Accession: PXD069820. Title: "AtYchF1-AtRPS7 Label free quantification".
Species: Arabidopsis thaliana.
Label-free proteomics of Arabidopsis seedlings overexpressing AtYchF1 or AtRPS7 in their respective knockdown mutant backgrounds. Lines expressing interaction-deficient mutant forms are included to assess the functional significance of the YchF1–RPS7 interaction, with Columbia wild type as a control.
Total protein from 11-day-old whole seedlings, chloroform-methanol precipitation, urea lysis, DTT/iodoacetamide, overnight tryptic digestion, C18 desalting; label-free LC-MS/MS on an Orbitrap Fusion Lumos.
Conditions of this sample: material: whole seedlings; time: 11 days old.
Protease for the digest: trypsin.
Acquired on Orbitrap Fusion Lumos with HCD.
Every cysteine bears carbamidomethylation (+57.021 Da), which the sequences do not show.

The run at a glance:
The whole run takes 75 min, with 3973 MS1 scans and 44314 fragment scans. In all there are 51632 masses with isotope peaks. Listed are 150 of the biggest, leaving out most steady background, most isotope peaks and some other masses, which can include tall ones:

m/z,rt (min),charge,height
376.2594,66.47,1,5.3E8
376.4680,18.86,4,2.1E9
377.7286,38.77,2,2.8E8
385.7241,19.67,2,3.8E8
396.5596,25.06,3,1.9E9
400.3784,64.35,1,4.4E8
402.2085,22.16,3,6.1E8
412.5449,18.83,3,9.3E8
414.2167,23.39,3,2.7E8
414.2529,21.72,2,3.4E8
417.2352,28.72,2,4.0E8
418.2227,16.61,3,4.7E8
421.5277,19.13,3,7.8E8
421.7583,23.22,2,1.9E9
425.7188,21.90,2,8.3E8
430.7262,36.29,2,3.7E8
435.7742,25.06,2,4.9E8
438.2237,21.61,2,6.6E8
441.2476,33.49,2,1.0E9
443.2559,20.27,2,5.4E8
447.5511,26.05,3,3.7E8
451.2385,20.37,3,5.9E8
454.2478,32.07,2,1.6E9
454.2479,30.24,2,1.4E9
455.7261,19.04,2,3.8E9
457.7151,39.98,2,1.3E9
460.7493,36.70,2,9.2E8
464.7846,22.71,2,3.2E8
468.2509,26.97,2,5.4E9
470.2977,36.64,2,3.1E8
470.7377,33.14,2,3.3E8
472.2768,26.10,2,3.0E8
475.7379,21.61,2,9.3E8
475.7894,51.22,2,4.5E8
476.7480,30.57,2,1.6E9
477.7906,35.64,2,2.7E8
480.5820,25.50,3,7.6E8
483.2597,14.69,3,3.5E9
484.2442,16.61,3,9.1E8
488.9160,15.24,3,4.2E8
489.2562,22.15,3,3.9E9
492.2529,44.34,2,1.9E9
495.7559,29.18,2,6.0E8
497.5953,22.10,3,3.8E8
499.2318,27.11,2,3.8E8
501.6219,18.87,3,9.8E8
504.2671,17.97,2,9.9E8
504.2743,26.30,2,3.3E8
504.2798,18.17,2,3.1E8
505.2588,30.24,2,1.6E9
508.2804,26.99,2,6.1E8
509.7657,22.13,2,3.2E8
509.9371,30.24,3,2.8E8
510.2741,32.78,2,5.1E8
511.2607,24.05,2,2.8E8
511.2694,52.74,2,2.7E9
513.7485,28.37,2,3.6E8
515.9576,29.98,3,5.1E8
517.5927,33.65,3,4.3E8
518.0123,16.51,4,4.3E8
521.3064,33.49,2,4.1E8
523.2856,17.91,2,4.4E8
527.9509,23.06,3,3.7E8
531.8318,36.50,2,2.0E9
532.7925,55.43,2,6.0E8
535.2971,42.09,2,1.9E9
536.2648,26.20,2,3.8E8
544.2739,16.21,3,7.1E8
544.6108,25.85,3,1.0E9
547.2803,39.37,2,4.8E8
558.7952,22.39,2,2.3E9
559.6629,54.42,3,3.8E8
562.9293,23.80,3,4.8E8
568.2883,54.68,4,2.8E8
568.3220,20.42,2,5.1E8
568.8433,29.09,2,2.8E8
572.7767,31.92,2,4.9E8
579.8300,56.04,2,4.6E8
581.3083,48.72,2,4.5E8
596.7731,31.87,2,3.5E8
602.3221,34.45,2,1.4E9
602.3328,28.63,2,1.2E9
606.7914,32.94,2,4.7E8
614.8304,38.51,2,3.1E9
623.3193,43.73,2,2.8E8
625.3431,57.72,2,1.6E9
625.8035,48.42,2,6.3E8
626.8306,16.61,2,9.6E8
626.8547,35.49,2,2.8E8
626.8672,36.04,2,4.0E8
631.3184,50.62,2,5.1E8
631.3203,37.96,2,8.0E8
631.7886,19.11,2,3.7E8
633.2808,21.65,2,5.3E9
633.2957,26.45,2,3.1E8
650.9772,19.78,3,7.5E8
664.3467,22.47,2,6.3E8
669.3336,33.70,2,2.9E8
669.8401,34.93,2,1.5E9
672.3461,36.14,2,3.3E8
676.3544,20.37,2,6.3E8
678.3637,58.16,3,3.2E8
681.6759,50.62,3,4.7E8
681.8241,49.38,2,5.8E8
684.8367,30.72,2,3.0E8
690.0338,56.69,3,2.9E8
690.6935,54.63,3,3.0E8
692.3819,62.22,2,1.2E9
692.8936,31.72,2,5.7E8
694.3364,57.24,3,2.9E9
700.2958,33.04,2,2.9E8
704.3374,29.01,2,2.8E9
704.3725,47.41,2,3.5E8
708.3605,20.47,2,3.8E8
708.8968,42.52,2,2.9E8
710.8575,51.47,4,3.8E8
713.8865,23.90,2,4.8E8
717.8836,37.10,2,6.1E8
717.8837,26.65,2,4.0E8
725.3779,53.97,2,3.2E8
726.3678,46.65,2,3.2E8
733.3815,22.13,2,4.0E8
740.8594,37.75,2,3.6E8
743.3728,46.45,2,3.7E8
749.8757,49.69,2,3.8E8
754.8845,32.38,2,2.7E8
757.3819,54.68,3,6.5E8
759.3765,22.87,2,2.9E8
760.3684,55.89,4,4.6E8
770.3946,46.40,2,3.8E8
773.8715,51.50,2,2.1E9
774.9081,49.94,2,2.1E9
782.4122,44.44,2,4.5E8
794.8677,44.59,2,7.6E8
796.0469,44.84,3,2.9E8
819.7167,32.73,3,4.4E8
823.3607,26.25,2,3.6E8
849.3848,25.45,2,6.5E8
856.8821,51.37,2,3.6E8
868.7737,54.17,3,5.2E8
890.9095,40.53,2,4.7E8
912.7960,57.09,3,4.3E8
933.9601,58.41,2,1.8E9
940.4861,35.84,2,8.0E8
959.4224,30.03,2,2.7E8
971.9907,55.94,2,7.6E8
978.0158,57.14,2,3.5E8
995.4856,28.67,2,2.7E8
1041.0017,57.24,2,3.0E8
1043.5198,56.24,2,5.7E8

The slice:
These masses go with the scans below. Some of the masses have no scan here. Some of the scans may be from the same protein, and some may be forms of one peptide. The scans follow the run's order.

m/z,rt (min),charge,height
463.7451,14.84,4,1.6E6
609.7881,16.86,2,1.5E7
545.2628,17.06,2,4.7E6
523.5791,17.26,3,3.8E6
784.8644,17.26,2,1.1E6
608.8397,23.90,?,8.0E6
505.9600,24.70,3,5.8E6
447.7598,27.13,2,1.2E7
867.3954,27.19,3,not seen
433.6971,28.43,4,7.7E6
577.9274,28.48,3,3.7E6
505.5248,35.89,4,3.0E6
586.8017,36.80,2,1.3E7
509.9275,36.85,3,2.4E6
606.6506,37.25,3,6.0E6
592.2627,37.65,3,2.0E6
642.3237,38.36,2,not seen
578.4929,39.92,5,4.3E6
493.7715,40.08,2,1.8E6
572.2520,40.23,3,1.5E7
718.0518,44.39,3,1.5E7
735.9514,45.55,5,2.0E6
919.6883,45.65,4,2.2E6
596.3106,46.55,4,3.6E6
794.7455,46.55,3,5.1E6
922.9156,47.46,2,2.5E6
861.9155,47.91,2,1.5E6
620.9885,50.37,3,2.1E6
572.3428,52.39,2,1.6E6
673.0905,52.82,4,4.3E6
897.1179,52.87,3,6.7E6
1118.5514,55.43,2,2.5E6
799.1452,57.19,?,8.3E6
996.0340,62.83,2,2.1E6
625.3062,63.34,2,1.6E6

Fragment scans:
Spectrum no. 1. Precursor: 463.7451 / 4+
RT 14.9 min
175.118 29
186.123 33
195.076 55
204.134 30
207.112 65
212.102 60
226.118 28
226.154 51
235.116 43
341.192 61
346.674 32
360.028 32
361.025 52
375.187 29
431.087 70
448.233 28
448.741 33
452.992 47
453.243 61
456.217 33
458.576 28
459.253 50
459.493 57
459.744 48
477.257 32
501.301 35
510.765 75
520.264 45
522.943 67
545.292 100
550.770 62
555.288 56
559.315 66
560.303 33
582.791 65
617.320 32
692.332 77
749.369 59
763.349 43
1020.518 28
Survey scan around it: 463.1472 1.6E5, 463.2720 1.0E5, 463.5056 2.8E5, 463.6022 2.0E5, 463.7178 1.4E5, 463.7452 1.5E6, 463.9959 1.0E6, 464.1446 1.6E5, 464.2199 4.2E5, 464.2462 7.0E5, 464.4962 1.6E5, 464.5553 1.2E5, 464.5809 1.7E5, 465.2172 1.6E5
Peptide call: (carb)-NKPHVNVGTIGHVDHGK
Conf.: tentative
Next best: NK(carb)PHVNVGTIGHVDHGK (doubtful)
These differ only in where the modification sits.
From: Elongation factor Tu, mitochondrial (TUFA, Q9ZT91), if the peptide is right
Peaks accounted for, taking the likeliest candidate: 510.765 (y10++), 522.943 (y15+++), 207.112 (b5+++), 341.192 (y3), 749.369 (y7), 459.493 (p-NH3++++), 555.288 (y5), 459.744 (p-NH3++++ isotope), 520.264 (b4), 186.123 (y2-H2O), 560.303 (y11++), 456.217 (y4), 346.674 (y6++), 617.320 (y12++), 204.134 (y2), 375.187 (y7++), 448.233 (int(PHVN)), 1020.518 (y10)

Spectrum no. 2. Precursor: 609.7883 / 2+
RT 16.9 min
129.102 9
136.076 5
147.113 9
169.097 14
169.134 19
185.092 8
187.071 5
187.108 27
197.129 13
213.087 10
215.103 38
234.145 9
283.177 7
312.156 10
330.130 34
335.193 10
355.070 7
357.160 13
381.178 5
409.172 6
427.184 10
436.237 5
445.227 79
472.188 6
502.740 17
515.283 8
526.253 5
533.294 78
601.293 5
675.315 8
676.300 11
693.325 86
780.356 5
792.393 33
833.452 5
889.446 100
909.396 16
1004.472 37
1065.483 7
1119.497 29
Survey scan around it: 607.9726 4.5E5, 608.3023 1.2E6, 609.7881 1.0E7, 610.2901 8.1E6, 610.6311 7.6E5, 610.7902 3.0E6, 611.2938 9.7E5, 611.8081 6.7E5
Peptide call: VDDPVCPTTSK
Conf.: confident
Next best: none close
From: Beta-glucosidase 22 (BGLU22, Q9C8Y9)
Peaks accounted for: 889.446 (y8), 693.325 (y6), 445.227 (y8++), 533.294 (y5), 215.103 (b2), 1004.472 (y9), 330.130 (b3), 792.393 (y7), 1119.497 (y10), 187.108 (a2), 169.134 (int(PV-CO)), 502.740 (y9++), 357.160 (int(PVC)), 197.129 (int(PV)), 676.300 (y6-NH3), 312.156 (int(DPV)), 335.193 (y3), 427.184 (b4), 213.087 (int(DP)), 129.102 (y1-H2O), 147.113 (y1), 234.145 (y2), 675.315 (y6-H2O), 515.283 (y5-H2O), 185.092 (int(DP-CO)), 472.188 (int(DPVC)), 409.172 (b4-H2O), 526.253 (b5), 436.237 (y4)

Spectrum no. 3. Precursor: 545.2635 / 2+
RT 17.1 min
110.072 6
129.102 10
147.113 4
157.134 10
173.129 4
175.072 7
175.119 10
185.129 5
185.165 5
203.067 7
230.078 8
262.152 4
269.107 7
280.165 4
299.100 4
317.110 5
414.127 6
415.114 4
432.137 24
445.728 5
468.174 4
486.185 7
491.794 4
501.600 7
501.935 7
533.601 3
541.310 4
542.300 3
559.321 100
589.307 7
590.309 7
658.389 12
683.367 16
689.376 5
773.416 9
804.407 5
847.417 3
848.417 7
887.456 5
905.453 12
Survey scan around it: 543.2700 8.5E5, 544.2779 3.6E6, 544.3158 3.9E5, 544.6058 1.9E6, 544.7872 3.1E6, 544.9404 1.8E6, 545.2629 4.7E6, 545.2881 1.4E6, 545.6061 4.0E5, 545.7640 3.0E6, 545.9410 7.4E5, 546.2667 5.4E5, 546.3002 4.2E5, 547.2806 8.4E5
Peptide call: DSNDVPTVSR
Conf.: confident
Next best: none close
From: Beta-glucosidase 22 (BGLU22, Q9C8Y9)
Peaks accounted for: 559.321 (y5), 432.137 (b4), 658.389 (y6), 175.119 (y1), 773.416 (y7), 230.078 (int(ND)), 203.067 (b2), 175.072 (a2), 414.127 (b4-H2O), 887.456 (y8), 317.110 (b3), 299.100 (b3-H2O), 415.114 (b4-NH3), 280.165 (y5++), 262.152 (y2), 541.310 (y5-H2O), 542.300 (y5-NH3)

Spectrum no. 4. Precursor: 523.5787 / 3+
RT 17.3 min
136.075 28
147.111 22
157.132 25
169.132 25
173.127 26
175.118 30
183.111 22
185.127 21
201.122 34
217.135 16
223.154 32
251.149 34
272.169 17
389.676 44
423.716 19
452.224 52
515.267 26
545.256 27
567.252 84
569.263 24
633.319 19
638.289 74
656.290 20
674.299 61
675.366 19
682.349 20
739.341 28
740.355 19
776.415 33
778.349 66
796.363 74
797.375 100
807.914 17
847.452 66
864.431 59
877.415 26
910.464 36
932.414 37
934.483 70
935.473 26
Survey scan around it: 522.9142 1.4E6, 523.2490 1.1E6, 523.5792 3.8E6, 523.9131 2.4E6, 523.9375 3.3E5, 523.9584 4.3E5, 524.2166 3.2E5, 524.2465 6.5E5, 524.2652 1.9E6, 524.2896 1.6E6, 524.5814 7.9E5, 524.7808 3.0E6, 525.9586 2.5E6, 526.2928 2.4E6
Peptide call: DKDSVEVGTADYNR
Conf.: confident
Next best: none close
From: Beta-glucosidase 22 (BGLU22, Q9C8Y9)
Peaks accounted for: 567.252 (y4), 796.363 (y7), 638.289 (y5), 778.349 (y7-H2O), 674.299 (b6), 452.224 (y3), 389.676 (y7-H2O++), 175.118 (y1), 136.075 (immonium Y), 739.341 (y6), 545.256 (b5), 877.415 (y8-H2O), 656.290 (b6-H2O)

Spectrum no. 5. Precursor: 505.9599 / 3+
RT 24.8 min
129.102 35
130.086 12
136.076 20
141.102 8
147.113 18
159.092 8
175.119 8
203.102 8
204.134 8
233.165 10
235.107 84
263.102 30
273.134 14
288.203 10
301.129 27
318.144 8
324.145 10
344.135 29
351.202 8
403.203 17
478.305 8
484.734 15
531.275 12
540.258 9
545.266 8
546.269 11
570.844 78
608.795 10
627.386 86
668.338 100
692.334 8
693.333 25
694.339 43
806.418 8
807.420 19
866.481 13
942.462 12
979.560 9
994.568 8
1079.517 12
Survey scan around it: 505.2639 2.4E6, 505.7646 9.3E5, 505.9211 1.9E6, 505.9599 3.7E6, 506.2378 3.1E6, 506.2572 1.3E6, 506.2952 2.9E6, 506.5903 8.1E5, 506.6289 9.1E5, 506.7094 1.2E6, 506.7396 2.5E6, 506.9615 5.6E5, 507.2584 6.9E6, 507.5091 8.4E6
Peptide call: DFLGQGVRPSALKK
Conf.: fairly confident
Next best: none close
From: Beta-glucosidase 22 (BGLU22, Q9C8Y9)
Peaks accounted for: 627.386 (y12++), 235.107 (a2), 570.844 (y11++), 129.102 (y1-H2O), 263.102 (b2), 147.113 (y1), 130.086 (y1-NH3), 478.305 (y9++)

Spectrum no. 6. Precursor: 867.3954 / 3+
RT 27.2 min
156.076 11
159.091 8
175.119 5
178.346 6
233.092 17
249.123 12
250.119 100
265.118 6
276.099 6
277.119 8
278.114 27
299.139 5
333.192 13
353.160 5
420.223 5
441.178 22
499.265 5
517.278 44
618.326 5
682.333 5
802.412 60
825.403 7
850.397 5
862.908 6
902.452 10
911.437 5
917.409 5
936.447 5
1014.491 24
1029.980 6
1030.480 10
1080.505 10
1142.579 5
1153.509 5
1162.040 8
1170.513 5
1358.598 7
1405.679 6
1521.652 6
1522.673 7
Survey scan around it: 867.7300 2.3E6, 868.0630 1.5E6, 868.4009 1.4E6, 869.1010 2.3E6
Peptide call: NYYTSTFSNHNEKPDPSTPSWK
Conf.: fairly confident
Next best: none close
From: Beta-glucosidase 22 (BGLU22, Q9C8Y9)
Peaks accounted for: 250.119 (a2), 802.412 (y7), 517.278 (y4), 278.114 (b2), 1014.491 (y9), 441.178 (b3), 333.192 (y2), 249.123 (int(TF)), 1030.480 (y18++ isotope), 1080.505 (y19++), 1162.040 (y20++), 159.091 (immonium W), 1029.980 (y18++), 265.118 (int(YT)), 618.326 (y5), 420.223 (y3), 1142.579 (y10), 499.265 (y4-H2O)

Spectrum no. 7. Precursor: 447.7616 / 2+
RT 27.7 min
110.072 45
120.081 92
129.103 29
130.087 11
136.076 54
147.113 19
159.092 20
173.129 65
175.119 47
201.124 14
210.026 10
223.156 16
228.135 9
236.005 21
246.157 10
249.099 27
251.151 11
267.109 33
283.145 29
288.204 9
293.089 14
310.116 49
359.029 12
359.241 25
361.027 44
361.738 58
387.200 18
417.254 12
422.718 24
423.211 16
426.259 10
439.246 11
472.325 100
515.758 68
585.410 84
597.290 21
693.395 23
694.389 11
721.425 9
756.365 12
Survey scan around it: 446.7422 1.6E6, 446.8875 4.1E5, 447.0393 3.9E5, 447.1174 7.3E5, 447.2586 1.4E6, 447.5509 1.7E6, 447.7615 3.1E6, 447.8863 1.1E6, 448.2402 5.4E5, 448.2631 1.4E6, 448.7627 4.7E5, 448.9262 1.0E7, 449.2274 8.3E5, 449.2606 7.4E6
Peptide call: (carb)-EHILLAR
Conf.: fairly confident
Next best: none close
From: Elongation factor Tu, mitochondrial (TUFA, Q9ZT91)
Peaks accounted for: 472.325 (y4), 585.410 (y5), 361.738 (y6++), 310.116 (b2), 175.119 (y1), 110.072 (immonium H), 359.241 (y3), 439.246 (p-NH3++), 246.157 (y2)

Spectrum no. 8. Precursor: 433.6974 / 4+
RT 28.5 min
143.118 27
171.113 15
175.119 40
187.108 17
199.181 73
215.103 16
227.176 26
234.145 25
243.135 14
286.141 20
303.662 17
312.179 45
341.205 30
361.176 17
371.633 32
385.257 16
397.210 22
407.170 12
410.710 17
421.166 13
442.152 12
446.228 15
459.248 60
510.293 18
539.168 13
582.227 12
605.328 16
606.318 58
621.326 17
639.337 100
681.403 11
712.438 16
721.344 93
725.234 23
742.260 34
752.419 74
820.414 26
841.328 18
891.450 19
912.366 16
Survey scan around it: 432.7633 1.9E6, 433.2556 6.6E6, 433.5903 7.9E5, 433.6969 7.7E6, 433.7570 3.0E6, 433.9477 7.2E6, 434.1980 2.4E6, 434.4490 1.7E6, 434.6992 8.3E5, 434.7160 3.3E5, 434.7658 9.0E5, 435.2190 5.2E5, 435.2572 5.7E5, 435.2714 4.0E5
Peptide call: CSGHNADVAVDFFHR
Conf.: confident
Next best: none close
From: Beta-glucosidase 22 (BGLU22, Q9C8Y9)
Peaks accounted for: 721.344 (y5), 459.248 (y3), 606.318 (y4), 312.179 (y2), 175.119 (y1), 742.260 (b7), 371.633 (b7++), 143.118 (int(VA-CO)), 820.414 (y6), 725.234 (b7-NH3), 286.141 (int(ADV)), 891.450 (y7), 841.328 (b8), 187.108 (int(DV-CO)), 410.710 (y6++), 361.176 (y5++), 303.662 (y4++), 912.366 (b9), 215.103 (int(DV)), 171.113 (int(VA)), 446.228 (y7++), 421.166 (b8++), 539.168 (b5-NH3), 442.152 (b4)

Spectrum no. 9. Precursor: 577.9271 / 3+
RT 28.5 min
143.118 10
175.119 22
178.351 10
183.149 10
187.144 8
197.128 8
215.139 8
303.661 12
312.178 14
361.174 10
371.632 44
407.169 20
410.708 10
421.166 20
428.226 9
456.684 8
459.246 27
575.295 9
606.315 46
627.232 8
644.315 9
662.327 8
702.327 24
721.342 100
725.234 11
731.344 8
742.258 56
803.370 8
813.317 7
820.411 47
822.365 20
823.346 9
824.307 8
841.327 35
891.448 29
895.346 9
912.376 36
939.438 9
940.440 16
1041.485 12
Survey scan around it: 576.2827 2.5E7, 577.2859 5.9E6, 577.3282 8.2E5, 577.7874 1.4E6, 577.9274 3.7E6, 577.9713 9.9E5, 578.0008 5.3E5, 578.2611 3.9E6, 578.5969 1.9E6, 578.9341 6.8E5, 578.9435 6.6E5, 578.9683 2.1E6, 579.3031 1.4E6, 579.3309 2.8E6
Same neutral mass as scan 8, at another charge and at about the same time. The peaks in common include that scan's y3, y4, y4++, y5, y5++, y6, y6++ and y7.
Peptide call: CSGHNADVAVDFFHR
Conf.: confident
Next best: none close
From: Beta-glucosidase 22 (BGLU22, Q9C8Y9)
Peaks accounted for: 721.342 (y5), 742.258 (b7), 820.411 (y6), 606.315 (y4), 371.632 (b7++), 841.327 (b8), 891.448 (y7), 459.246 (y3), 175.119 (y1), 421.166 (b8++), 312.178 (y2), 303.661 (y4++), 725.234 (b7-NH3), 361.174 (y5++), 410.708 (y6++), 627.232 (b6), 824.307 (b8-NH3), 456.684 (b9++)

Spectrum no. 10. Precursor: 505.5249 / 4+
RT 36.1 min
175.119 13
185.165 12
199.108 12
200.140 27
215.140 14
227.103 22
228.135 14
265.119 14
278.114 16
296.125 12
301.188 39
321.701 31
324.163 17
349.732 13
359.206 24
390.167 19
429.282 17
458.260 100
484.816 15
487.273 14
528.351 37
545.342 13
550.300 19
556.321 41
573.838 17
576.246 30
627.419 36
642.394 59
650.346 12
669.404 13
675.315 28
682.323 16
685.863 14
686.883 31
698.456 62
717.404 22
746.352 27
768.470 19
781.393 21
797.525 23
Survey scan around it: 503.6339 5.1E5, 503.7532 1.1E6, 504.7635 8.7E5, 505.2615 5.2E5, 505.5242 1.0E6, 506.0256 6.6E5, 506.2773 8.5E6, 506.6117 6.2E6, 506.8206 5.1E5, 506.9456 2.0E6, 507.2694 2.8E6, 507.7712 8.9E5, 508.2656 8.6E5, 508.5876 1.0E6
Peptide call: LVSHNLLNAHAEAVEVFR
Conf.: tentative
Next best: none close
From: Beta-glucosidase 22 (BGLU22, Q9C8Y9) (or a close relative), if the peptide is right
Peaks accounted for: 550.300 (y4), 685.863 (b13++), 175.119 (y1), 650.346 (b12++), 185.165 (a2)

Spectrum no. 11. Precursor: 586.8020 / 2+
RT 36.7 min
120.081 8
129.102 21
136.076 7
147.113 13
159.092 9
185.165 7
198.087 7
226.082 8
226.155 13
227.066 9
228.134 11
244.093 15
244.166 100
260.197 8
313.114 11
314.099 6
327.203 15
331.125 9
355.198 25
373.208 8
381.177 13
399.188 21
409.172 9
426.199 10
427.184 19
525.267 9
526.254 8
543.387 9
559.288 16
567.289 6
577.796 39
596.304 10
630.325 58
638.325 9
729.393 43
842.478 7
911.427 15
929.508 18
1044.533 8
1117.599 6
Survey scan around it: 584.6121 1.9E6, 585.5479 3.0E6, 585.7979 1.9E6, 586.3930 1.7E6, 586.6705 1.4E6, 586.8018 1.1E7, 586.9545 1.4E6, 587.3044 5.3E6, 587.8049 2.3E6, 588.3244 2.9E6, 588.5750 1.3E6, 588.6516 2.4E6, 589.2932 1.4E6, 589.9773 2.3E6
Peptide call: QDSLVAWEPK
Conf.: confident
Next best: none close
From: Beta-glucosidase 22 (BGLU22, Q9C8Y9)
Peaks accounted for: 244.166 (y2), 630.325 (y5), 729.393 (y6), 577.796 (p-H2O++), 355.198 (y3-H2O), 129.102 (y1-H2O), 427.184 (b4-NH3), 929.508 (y8), 559.288 (y4), 244.093 (b2), 911.427 (b8-H2O), 147.113 (y1), 226.155 (y2-H2O), 313.114 (b3-H2O), 596.304 (b6-H2O), 426.199 (b4-H2O), 227.066 (b2-NH3), 525.267 (b5-H2O), 159.092 (immonium W), 331.125 (b3), 526.254 (b5-NH3), 226.082 (b2-H2O), 1044.533 (y9), 373.208 (y3), 842.478 (y7), 314.099 (b3-NH3)

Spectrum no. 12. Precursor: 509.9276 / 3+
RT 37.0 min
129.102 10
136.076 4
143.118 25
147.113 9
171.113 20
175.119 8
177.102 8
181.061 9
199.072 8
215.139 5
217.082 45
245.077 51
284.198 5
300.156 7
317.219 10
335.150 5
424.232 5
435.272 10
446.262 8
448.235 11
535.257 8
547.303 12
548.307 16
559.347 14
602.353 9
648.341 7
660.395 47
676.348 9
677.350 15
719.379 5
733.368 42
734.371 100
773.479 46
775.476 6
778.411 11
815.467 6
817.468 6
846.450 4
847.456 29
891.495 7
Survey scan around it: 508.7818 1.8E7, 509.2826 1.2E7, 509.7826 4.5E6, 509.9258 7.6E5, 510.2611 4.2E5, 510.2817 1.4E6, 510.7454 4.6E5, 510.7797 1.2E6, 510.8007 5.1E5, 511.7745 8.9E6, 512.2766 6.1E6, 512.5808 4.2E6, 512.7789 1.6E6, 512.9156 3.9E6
Peptide call: HLLAMNEAICIDK
Conf.: fairly confident
Next best: none close
From: Beta-glucosidase 22 (BGLU22, Q9C8Y9) (or a close relative)
Peaks accounted for: 548.307 (b5-H2O), 129.102 (y1-H2O), 435.272 (b4), 147.113 (y1), 535.257 (y4), 648.341 (y5), 719.379 (y6)
Probable co-eluting peptide: GLIGEVICR, charge 2, m/z 508.78; its peaks: 171.113 (b2), 175.119 (y1), 284.198 (b3), 335.150 (y2), 448.235 (y3), 547.303 (y4), 676.348 (y5), 733.368 (y6), 846.450 (y7)

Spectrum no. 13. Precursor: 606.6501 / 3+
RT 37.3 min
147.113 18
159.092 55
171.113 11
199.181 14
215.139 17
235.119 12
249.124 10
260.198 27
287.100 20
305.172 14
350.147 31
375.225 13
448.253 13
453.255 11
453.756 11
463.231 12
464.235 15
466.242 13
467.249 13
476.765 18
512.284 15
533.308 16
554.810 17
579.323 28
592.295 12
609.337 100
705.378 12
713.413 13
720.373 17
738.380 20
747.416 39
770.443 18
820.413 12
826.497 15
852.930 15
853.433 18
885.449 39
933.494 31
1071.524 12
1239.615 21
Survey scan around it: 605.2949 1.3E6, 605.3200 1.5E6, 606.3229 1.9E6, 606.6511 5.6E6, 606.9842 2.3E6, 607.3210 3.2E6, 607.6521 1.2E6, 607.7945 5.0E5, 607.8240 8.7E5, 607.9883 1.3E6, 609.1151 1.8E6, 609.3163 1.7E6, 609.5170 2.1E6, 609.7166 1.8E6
Peptide call: IGIAHSPAWFEPHDLK
Conf.: confident
Next best: none close
From: Beta-glucosidase 22 (BGLU22, Q9C8Y9) (or a close relative)
Peaks accounted for: 609.337 (y5), 159.092 (immonium W), 747.416 (b8), 885.449 (y7), 933.494 (b9), 350.147 (int(PHD)), 579.323 (b6), 260.198 (y2), 1239.615 (y10), 738.380 (y6), 147.113 (y1), 853.433 (y15++ isotope), 720.373 (y6-H2O), 512.284 (y4), 852.930 (y15++), 305.172 (y5++), 467.249 (b9++), 375.225 (y3), 1071.524 (y8), 235.119 (int(PH)), 463.231 (int(PHDL)), 171.113 (b2)

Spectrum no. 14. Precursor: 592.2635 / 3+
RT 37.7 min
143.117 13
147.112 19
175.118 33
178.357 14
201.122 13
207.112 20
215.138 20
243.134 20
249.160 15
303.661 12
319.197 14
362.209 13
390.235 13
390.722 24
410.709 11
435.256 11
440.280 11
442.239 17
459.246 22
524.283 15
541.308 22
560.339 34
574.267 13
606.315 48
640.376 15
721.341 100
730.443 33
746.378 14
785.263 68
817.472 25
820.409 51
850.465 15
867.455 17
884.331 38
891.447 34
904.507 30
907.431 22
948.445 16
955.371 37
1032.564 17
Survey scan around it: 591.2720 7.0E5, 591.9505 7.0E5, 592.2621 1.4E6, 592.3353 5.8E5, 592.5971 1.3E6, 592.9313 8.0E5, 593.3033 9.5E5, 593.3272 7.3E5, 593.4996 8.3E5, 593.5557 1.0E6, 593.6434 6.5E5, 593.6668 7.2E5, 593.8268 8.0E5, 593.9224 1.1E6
Against scan 8, this peptide measures about 43.01 Da heavier. The peaks in common include that scan's y1, y3, y4, y4++, y5, y6, y6++ and y7. Moved by the same mass: scan 8's b7 to 785.263, b8 to 884.331, b9 to 955.371.
Peptide call: (carb)-CSGHNADVAVDFFHR
Conf.: leaning
Next best: none close
From: Beta-glucosidase 22 (BGLU22, Q9C8Y9), if the peptide is right
Peaks accounted for: 721.341 (y5), 785.263 (b7), 820.409 (y6), 606.315 (y4), 884.331 (b8), 955.371 (b9), 891.447 (y7), 175.118 (y1), 459.246 (y3), 303.661 (y4++), 410.709 (y6++)

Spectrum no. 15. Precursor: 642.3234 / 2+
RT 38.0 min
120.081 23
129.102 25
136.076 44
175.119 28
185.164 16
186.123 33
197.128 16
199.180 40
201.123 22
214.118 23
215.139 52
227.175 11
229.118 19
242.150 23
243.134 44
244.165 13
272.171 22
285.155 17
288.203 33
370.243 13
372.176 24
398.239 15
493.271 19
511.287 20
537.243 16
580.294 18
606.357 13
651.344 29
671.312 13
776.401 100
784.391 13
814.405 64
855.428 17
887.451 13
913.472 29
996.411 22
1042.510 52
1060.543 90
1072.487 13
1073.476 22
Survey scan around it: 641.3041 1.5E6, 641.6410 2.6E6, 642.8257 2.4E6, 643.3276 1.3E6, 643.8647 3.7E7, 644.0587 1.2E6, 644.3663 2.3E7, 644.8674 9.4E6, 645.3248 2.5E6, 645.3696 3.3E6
Peptide call: VGGSGAALFDYAR
Conf.: fairly confident
Next best: none close
From: hypothetical protein (AT9943_LOCUS2753, A0A7G2DXA1)
Peaks accounted for: 136.076 (immonium Y), 186.123 (a3), 175.119 (y1), 129.102 (a2), 214.118 (b3), 120.081 (immonium F), 855.428 (y7), 784.391 (y6), 671.312 (y5)

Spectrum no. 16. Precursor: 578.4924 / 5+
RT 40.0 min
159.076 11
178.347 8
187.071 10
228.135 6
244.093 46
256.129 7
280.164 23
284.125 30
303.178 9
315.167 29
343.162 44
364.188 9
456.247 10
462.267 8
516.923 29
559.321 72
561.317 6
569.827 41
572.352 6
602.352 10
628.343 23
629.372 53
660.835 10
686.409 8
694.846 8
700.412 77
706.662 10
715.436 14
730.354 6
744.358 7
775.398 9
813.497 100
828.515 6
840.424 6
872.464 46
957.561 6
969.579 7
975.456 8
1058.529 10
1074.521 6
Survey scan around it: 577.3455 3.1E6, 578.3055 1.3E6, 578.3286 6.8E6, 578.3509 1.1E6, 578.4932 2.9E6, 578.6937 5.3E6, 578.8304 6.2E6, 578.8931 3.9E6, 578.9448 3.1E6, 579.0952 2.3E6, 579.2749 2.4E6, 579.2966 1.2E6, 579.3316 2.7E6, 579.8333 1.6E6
Peptide call: IGIAHSPAWFEPHDLKDSNDVPTVSR
Conf.: tentative
Next best: none close
From: Beta-glucosidase 22 (BGLU22, Q9C8Y9), if the peptide is right
Peaks accounted for: 559.321 (y5), 280.164 (y5++), 1058.529 (b19++), 462.267 (y4), 744.358 (b20+++), 840.424 (y15++), 561.317 (b6-H2O)
Probable co-eluting peptide: DAGVIAGLNVAR, charge 2, m/z 578.33; its peaks: 187.071 (b2), 244.093 (b3), 343.162 (b4), 456.247 (b5), 572.352 (y5), 629.372 (y6), 700.412 (y7), 813.497 (y8)

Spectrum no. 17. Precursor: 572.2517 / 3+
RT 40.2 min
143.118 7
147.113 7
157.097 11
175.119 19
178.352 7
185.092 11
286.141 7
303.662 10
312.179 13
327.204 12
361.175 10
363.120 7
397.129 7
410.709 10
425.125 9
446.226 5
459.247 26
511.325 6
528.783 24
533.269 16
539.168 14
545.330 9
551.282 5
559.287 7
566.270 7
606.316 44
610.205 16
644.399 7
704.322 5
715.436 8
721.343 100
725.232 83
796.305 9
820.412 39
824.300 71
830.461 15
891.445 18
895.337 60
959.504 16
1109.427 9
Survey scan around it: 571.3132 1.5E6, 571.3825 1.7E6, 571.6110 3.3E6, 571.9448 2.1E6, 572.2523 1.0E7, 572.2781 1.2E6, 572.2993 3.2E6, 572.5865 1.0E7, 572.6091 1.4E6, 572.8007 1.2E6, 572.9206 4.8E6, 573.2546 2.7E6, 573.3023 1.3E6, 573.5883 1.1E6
Against scan 9, the neutral mass is about 17.03 Da lighter. Shared peaks include scan 9's y3, y4, y4++, y5, y5++, y6, y6++ and y7. Shifted by that mass, divided by the ion's charge: that scan's b6 to 610.205, b7 to 725.232, b7++ to 363.120, b8 to 824.300.
Peptide call: CSGHN(-nh3)ADVAVDFFHR
Conf.: tentative
Next best: none close
From: Beta-glucosidase 22 (BGLU22, Q9C8Y9), if the peptide is right
Peaks accounted for: 721.343 (y5), 725.232 (b7), 824.300 (b8), 895.337 (b9), 606.316 (y4), 820.412 (y6), 459.247 (y3), 175.119 (y1), 891.445 (y7), 610.205 (b6), 539.168 (b5), 312.179 (y2), 410.709 (y6++), 303.662 (y4++), 361.175 (y5++), 796.305 (a8), 1109.427 (b11), 363.120 (b7++), 286.141 (int(ADV)), 704.322 (y5-NH3), 446.226 (y7++)

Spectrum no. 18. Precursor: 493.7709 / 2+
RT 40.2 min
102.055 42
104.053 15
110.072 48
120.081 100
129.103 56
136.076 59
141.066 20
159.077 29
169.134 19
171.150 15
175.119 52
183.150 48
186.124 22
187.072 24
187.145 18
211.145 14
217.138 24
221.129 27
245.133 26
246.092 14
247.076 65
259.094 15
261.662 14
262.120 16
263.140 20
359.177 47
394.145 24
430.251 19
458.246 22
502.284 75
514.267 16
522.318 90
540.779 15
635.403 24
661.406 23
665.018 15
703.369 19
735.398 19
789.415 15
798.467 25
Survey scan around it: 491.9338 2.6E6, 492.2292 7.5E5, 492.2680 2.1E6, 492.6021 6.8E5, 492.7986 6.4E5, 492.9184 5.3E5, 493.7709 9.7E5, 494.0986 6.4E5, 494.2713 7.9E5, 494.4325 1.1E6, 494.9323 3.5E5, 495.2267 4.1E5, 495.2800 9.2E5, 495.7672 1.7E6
Peptide call: EELLPMVR
Conf.: fairly confident
Next best: none close
From: Patched family protein (ATNPC1-2, F4JTN1)
Peaks accounted for: 502.284 (y4), 175.119 (y1), 102.055 (a1), 259.094 (b2), 104.053 (immonium M)

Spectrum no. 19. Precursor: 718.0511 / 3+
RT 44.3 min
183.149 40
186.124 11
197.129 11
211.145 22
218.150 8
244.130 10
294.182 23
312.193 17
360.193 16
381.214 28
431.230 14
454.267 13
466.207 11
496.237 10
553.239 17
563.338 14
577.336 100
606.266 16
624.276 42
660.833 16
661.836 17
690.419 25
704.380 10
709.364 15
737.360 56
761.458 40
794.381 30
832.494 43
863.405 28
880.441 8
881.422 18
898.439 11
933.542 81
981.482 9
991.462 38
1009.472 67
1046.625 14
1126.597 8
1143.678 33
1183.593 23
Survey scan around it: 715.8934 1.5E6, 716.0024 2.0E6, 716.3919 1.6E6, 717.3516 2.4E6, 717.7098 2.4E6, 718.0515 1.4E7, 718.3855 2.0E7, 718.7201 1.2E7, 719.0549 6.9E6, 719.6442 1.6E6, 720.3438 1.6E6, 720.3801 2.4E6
Peptide call: NVDHSAIGSQPLTAALPVYAK
Conf.: confident
Next best: none close
From: Beta-glucosidase 22 (BGLU22, Q9C8Y9)
Peaks accounted for: 577.336 (y5), 933.542 (y9), 1009.472 (b10), 737.360 (b7), 832.494 (y8), 624.276 (b6), 183.149 (int(PL-CO)), 761.458 (y7), 991.462 (b10-H2O), 1143.678 (y11), 794.381 (b8), 381.214 (y3), 863.405 (b9-H2O), 690.419 (y6), 294.182 (int(PLT-H2O)), 211.145 (int(PL)), 881.422 (b9), 312.193 (int(PLT)), 553.239 (b5), 606.266 (b6-H2O), 360.193 (int(PVY)), 660.833 (b13++), 709.364 (a7), 431.230 (int(PVYA)), 563.338 (y11-H2O++), 1046.625 (y10), 454.267 (int(PLTAA)), 197.129 (int(PV)), 466.207 (b4), 186.124 (a2), 496.237 (b10-H2O++), 244.130 (int(TAA)), 981.482 (a10), 218.150 (y2)

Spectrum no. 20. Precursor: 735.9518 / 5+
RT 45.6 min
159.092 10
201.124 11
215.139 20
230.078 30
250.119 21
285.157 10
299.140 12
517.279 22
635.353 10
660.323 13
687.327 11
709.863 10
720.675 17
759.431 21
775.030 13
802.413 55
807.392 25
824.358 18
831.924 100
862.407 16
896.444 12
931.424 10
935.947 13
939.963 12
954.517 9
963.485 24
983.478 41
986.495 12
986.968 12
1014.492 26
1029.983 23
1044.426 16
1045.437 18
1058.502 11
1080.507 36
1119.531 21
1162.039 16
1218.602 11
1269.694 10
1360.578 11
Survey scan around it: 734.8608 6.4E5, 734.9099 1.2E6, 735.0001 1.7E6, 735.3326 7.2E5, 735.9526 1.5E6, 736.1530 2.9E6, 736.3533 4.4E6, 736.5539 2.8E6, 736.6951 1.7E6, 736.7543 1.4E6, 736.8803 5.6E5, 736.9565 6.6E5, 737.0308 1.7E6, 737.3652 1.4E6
Against scan 6, this peptide measures about 1075.56 Da heavier. Recurring here: scan 6's y4, y7, y9, y18++, y19++ and y20++.
Peptide call: LKDSTDFVGLNYYTSTFSNHNEKPDPSTPSWK
Conf.: fairly confident
Next best: none close
From: Beta-glucosidase 22 (BGLU22, Q9C8Y9)
Peaks accounted for: 802.413 (y7), 1080.507 (y19++), 1014.492 (y9), 807.392 (b7), 963.485 (b9), 1029.983 (y18++), 517.279 (y4), 720.675 (y19+++), 1162.039 (y20++), 862.407 (y15++), 775.030 (y20+++), 935.947 (y16++), 660.323 (b6), 159.092 (immonium W), 285.157 (int(GLN))

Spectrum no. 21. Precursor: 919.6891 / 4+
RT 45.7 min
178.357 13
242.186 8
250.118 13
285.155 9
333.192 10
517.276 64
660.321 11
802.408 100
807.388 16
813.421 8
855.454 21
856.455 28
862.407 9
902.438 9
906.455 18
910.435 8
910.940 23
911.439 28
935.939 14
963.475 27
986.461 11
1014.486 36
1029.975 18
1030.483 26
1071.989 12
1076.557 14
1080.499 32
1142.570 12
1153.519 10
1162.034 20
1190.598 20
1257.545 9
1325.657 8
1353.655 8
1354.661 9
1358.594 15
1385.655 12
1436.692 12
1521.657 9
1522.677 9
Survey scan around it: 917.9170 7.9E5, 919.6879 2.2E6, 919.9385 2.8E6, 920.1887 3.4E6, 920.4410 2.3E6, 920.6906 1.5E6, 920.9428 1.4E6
The same neutral mass as scan 20, at another charge and at about the same time. The peaks in common include scan 20's y4, y7, y9, y15++, y16++, y18++, y19++ and y20++.
Peptide call: LKDSTDFVGLNYYTSTFSNHNEKPDPSTPSWK
Conf.: confident
Next best: none close
From: Beta-glucosidase 22 (BGLU22, Q9C8Y9)
Peaks accounted for: 802.408 (y7), 517.276 (y4), 1014.486 (y9), 1080.499 (y19++), 963.475 (b9), 1030.483 (y18++ isotope), 1162.034 (y20++), 1190.598 (b11), 906.455 (b8), 1029.975 (y18++), 807.388 (b7), 935.939 (y16++), 1076.557 (b10), 1385.655 (y12), 1142.570 (y10), 1071.989 (y19-NH3++), 660.321 (b6), 986.461 (y17++), 333.192 (y2), 1153.519 (y20-NH3++), 862.407 (y15++), 285.155 (int(GLN)), 1354.661 (b12 isotope), 242.186 (b2), 1353.655 (b12)

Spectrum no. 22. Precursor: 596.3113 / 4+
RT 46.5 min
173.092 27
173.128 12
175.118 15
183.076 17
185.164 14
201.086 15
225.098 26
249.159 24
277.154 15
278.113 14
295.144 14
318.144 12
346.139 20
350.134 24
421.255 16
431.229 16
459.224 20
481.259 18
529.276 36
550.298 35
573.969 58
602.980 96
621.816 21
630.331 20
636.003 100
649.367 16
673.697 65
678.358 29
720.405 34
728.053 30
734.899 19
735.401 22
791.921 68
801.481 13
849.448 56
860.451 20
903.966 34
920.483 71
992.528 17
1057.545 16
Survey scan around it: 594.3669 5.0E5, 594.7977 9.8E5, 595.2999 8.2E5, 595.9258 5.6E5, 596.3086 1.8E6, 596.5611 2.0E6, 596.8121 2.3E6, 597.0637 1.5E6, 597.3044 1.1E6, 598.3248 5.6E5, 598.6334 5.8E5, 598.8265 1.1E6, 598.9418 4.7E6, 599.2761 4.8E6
Peptide call: EAYLVSHNLLNAHAEAVEVFR
Conf.: confident
Next best: none close
From: Beta-glucosidase 22 (BGLU22, Q9C8Y9) (or a close relative)
Peaks accounted for: 636.003 (y17+++), 602.980 (y16+++), 920.483 (y8), 791.921 (y14++), 673.697 (y18+++), 573.969 (y15+++), 849.448 (y7), 529.276 (y9++), 550.298 (y4), 720.405 (y6), 903.966 (y16++), 728.053 (y19+++), 678.358 (y12++), 173.092 (a2), 225.098 (int(SH)), 249.159 (int(YL-CO)), 735.401 (y13++ isotope), 621.816 (y11++), 459.224 (b4-H2O), 346.139 (b3-H2O), 860.451 (y15++), 734.899 (y13++), 183.076 (b2-H2O), 421.255 (y3), 1057.545 (y9), 649.367 (y5), 175.118 (y1), 277.154 (int(YL)), 201.086 (b2)

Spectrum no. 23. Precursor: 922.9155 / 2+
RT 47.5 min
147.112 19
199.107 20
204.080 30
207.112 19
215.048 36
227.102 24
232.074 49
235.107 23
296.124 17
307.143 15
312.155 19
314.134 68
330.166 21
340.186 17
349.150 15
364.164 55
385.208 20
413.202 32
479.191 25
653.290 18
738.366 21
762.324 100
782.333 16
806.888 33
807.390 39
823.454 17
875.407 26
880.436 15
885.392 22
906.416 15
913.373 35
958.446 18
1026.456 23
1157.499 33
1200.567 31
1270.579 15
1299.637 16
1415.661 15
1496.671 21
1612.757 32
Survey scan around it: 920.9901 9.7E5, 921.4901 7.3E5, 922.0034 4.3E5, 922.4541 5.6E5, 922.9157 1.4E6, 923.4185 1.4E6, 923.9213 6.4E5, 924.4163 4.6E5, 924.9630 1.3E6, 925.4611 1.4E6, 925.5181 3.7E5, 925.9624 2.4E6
Peptide call: YANPEIMIMENGYGDK
Conf.: confident
Next best: none close
From: Beta-glucosidase 22 (BGLU22, Q9C8Y9) (or a close relative)
Peaks accounted for: 913.373 (y8), 1157.499 (y10), 235.107 (b2), 1026.456 (y9), 1496.671 (y13), 147.112 (y1), 207.112 (a2), 653.290 (y6), 340.186 (int(PEI)), 782.333 (y7), 1270.579 (y11), 349.150 (b3)

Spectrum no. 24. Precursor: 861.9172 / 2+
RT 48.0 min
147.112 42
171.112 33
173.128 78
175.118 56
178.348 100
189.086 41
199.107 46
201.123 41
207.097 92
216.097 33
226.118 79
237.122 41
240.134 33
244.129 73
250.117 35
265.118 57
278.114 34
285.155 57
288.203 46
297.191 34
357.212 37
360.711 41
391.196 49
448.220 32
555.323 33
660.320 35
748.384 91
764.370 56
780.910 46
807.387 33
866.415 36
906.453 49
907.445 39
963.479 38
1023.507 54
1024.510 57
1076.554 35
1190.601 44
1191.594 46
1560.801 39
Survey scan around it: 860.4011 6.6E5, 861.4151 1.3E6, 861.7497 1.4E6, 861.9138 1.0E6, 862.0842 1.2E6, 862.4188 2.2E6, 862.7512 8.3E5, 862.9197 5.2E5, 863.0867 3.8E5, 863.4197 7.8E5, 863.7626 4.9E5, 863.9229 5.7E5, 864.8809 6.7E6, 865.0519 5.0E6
Compared with scan 20, the neutral mass is about 1952.90 Da lighter. The peaks in common include that scan's b6, b7 and b9.
Peptide call: LKDSTDFVGLNYYTS
Conf.: fairly confident
Next best: LKDSTDFVGINYYTS (doubtful)
The sequence fits with Ile and with Leu.
From: Beta-glucosidase 22 (BGLU22, Q9C8Y9) (or a close relative)
Peaks accounted for, taking the likeliest candidate: 207.097 (y2), 285.155 (int(GLN)), 906.453 (b8), 391.196 (int(LNY)), 1191.594 (b11 isotope), 1190.601 (b11), 189.086 (y2-H2O), 963.479 (b9), 357.212 (b3), 660.320 (b6), 1076.554 (b10), 807.387 (b7), 448.220 (int(GLNY))

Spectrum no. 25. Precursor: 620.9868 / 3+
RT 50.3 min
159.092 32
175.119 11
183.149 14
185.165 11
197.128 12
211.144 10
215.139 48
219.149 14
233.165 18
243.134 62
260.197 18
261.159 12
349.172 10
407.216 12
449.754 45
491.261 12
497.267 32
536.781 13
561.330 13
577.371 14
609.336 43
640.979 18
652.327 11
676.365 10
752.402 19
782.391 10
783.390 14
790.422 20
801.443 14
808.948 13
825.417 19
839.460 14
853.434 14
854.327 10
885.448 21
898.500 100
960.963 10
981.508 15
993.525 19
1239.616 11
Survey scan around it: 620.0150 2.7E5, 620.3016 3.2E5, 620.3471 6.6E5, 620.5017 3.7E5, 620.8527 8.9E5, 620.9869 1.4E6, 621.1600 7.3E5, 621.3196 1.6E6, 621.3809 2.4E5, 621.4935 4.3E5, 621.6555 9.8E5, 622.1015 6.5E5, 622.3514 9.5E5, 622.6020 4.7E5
Peptide call: (carb)-IGIAHSPAWFEPHDLK
Conf.: doubtful
Next best: none close
From: Beta-glucosidase 22 (BGLU22, Q9C8Y9) (or a close relative), if the peptide is right
Peaks accounted for: 609.336 (y5), 159.092 (immonium W), 885.448 (y7), 790.422 (b8), 260.197 (y2), 1239.616 (y10)

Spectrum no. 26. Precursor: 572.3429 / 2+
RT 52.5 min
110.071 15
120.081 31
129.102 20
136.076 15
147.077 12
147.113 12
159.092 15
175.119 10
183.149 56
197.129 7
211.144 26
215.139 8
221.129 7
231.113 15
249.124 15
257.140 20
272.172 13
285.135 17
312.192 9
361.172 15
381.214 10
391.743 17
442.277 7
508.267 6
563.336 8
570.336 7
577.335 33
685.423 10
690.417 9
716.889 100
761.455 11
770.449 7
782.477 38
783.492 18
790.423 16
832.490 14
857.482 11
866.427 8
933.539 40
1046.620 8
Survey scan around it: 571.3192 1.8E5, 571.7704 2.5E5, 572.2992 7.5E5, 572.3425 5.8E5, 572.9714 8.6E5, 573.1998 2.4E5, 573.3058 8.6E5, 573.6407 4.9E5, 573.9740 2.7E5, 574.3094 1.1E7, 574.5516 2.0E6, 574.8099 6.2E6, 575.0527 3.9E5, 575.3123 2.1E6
Compared with scan 19, the neutral mass is about 1008.46 Da lighter. Recurring here: scan 19's y3, y5, y6, y7, y8, y9 and y10.
Peptide call: PLTAALPVYAK
Conf.: confident
Next best: none close
From: Beta-glucosidase 22 (BGLU22, Q9C8Y9) (or a close relative)
Peaks accounted for: 183.149 (a2), 933.539 (y9), 577.335 (y5), 211.144 (b2), 129.102 (y1-H2O), 136.076 (immonium Y), 832.490 (y8), 147.113 (y1), 761.455 (y7), 381.214 (y3), 312.192 (b3), 690.417 (y6), 1046.620 (y10), 563.336 (p-H2O++)

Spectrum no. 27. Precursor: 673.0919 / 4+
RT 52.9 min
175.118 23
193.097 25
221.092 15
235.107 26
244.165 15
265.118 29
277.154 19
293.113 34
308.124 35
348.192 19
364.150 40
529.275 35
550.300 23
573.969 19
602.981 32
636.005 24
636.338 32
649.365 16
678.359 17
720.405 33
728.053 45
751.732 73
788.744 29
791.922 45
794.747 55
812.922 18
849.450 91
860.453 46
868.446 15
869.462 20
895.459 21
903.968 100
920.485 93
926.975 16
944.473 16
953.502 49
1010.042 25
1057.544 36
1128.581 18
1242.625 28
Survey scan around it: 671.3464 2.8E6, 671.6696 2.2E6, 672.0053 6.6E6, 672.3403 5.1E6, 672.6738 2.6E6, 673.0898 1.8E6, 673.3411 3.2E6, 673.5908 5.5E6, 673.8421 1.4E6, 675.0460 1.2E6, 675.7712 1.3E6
Against scan 22, this peptide measures about 307.12 Da heavier. The peaks in common include scan 22's y12++, y14++, y15++, y15+++, y16++, y16+++, y17+++ and y19+++.
Peptide call: SGYEAYLVSHNLLNAHAEAVEVFR
Conf.: confident
Next best: none close
From: Beta-glucosidase 22 (BGLU22, Q9C8Y9)
Peaks accounted for: 903.968 (y16++), 920.485 (y8), 849.450 (y7), 751.732 (y20+++), 794.747 (y21+++), 953.502 (y17++), 860.453 (y15++), 791.922 (y14++), 728.053 (y19+++), 364.150 (int(YEA)), 1057.544 (y9), 308.124 (b3), 529.275 (y9++), 293.113 (int(YE)), 720.405 (y6), 602.981 (y16+++), 636.338 (y17+++ isotope), 265.118 (int(YE-CO)), 1242.625 (y11), 235.107 (int(AY)), 1010.042 (y18++), 193.097 (int(GY-CO)), 636.005 (y17+++), 550.300 (y4), 175.118 (y1), 895.459 (y16-NH3++), 348.192 (int(AYL)), 277.154 (int(YL)), 573.969 (y15+++), 1128.581 (y10), 678.359 (y12++), 649.365 (y5), 221.092 (int(GY))

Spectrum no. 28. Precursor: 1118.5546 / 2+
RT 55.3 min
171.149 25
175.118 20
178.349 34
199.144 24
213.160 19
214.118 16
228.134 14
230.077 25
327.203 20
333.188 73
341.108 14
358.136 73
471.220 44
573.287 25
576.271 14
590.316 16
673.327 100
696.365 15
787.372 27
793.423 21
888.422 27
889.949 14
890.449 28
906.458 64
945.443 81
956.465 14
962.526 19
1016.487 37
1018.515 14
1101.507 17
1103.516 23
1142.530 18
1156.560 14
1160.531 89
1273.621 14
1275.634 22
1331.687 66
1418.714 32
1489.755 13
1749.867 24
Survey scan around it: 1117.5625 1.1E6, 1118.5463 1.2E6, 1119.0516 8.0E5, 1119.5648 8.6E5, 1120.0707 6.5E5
Peptide call: VLNCPYASPSIQPDELFSAK
Conf.: fairly confident
Next best: none close
From: Patched family protein (ATNPC1-2, F4JTN1)
Peaks accounted for: 1331.687 (y12), 906.458 (y8), 1418.714 (y13), 1749.867 (y16), 327.203 (b3), 213.160 (b2), 1489.755 (y14)

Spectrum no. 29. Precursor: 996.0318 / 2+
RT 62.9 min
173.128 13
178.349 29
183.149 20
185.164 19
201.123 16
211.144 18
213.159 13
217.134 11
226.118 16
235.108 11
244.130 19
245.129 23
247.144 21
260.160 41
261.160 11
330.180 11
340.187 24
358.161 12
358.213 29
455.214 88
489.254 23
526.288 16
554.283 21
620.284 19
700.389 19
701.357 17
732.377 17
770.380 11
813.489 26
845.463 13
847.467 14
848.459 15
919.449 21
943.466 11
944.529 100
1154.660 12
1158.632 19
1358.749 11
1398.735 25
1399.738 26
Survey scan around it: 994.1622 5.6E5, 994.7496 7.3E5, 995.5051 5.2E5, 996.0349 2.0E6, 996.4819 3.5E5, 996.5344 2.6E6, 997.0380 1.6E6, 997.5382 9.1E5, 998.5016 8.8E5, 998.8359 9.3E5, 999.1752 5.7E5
Peptide call: VLDKPFLMPIEDVFSIQ
Conf.: fairly confident
Next best: none close
From: Elongation factor Tu, mitochondrial (TUFA, Q9ZT91)
Peaks accounted for: 944.529 (b8), 455.214 (int(PIED)), 260.160 (y2), 358.213 (int(PFL)), 813.489 (b7), 1399.738 (b12 isotope), 1398.735 (b12), 340.187 (int(PIE)), 489.254 (int(PFLM)), 554.283 (int(PIEDV)), 185.164 (a2), 213.159 (b2), 1154.660 (b10), 358.161 (int(IED))

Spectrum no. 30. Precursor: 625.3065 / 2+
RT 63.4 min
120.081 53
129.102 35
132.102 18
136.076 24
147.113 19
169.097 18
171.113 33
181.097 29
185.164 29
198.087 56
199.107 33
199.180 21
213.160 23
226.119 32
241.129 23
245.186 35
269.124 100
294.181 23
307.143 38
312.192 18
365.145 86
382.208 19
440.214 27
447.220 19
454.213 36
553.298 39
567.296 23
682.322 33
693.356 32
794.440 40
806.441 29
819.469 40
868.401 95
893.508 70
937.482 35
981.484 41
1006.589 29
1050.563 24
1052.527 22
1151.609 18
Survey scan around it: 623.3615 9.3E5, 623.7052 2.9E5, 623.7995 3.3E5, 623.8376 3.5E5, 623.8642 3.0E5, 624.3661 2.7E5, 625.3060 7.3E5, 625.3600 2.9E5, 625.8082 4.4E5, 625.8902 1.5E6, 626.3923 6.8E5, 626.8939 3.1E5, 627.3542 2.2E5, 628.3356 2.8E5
Peptide call: (carb)-GPALWDIFCK
Conf.: fairly confident
Next best: none close
From: Beta-glucosidase 22 (BGLU22, Q9C8Y9)
Peaks accounted for: 269.124 (b3), 868.401 (y6), 198.087 (b2), 120.081 (immonium F), 981.484 (y7), 307.143 (y2), 454.213 (y3), 129.102 (y1-H2O), 682.322 (y5), 567.296 (y4), 241.129 (a3), 1052.527 (y8), 147.113 (y1), 382.208 (b4)

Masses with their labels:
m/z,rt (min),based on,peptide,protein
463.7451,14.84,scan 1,(carb)-NKPHVNVGTIGHVDHGK (uncertain),"TUFA, if the peptide is right"
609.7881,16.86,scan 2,VDDPVCPTTSK,BGLU22
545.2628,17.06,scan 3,DSNDVPTVSR,BGLU22
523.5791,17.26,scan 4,DKDSVEVGTADYNR,BGLU22
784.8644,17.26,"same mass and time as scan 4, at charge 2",DKDSVEVGTADYNR,BGLU22
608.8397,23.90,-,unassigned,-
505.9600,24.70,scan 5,DFLGQGVRPSALKK,BGLU22
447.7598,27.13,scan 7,(carb)-EHILLAR,TUFA
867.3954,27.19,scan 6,NYYTSTFSNHNEKPDPSTPSWK,BGLU22
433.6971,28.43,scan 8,CSGHNADVAVDFFHR,BGLU22
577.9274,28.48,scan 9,CSGHNADVAVDFFHR,BGLU22
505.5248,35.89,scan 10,LVSHNLLNAHAEAVEVFR (only a guess),"BGLU22 (or a close relative), if the peptide is right"
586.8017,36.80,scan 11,QDSLVAWEPK,BGLU22
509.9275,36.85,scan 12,HLLAMNEAICIDK,BGLU22 (or a close relative)
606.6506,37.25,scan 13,IGIAHSPAWFEPHDLK,BGLU22 (or a close relative)
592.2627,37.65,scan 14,(carb)-CSGHNADVAVDFFHR (uncertain),"BGLU22, if the peptide is right"
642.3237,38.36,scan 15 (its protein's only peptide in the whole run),VGGSGAALFDYAR,hypothetical protein (A0A7G2DXA1) (rests on one peptide)
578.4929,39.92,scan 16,IGIAHSPAWFEPHDLKDSNDVPTVSR (uncertain),"BGLU22, if the peptide is right"
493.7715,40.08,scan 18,EELLPMVR,ATNPC1-2
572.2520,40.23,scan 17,CSGHN(-nh3)ADVAVDFFHR (uncertain),"BGLU22, if the peptide is right"
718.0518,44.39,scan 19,NVDHSAIGSQPLTAALPVYAK,BGLU22
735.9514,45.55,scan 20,LKDSTDFVGLNYYTSTFSNHNEKPDPSTPSWK,BGLU22
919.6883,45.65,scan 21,LKDSTDFVGLNYYTSTFSNHNEKPDPSTPSWK,BGLU22
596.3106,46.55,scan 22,EAYLVSHNLLNAHAEAVEVFR,BGLU22 (or a close relative)
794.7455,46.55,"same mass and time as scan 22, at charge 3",EAYLVSHNLLNAHAEAVEVFR,BGLU22 (or a close relative)
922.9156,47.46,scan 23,YANPEIMIMENGYGDK,BGLU22 (or a close relative)
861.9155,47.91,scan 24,LKDSTDFVGLNYYTS,BGLU22 (or a close relative)
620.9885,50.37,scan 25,(carb)-IGIAHSPAWFEPHDLK (only a guess),"BGLU22 (or a close relative), if the peptide is right"
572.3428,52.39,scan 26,PLTAALPVYAK,BGLU22 (or a close relative)
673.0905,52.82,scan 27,SGYEAYLVSHNLLNAHAEAVEVFR,BGLU22
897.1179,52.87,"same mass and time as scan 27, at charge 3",SGYEAYLVSHNLLNAHAEAVEVFR,BGLU22
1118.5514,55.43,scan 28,VLNCPYASPSIQPDELFSAK,ATNPC1-2
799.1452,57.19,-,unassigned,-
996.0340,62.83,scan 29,VLDKPFLMPIEDVFSIQ,TUFA
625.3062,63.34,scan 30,(carb)-GPALWDIFCK,BGLU22

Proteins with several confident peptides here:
- Scans 2, 3, 4, 5, 6, 8, 9, 11, 12, 13, 19, 20, 21, 22, 23, 24, 26, 27 and 30: 17 peptides of Beta-glucosidase 22 (BGLU22, Q9C8Y9). These scans cover residues 25-35, 66-75, 81-95, 237-260, 268-293, 334-396, 409-424, 427-440, 447-459 and 508-521 of its 524 residues. 6 of the peptides could also come from a close relative. Scans 10, 14, 16, 17 and 25 may belong here too.
- Scans 7 and 29: 2 peptides of Elongation factor Tu, mitochondrial (TUFA, Q9ZT91). These scans cover residues 173-179 and 263-279 of its 454 residues. Scan 1 may belong here too.
- Scans 18 and 28: 2 peptides of Patched family protein (ATNPC1-2, F4JTN1). These scans cover residues 52-71 and 601-608 of its 1297 residues.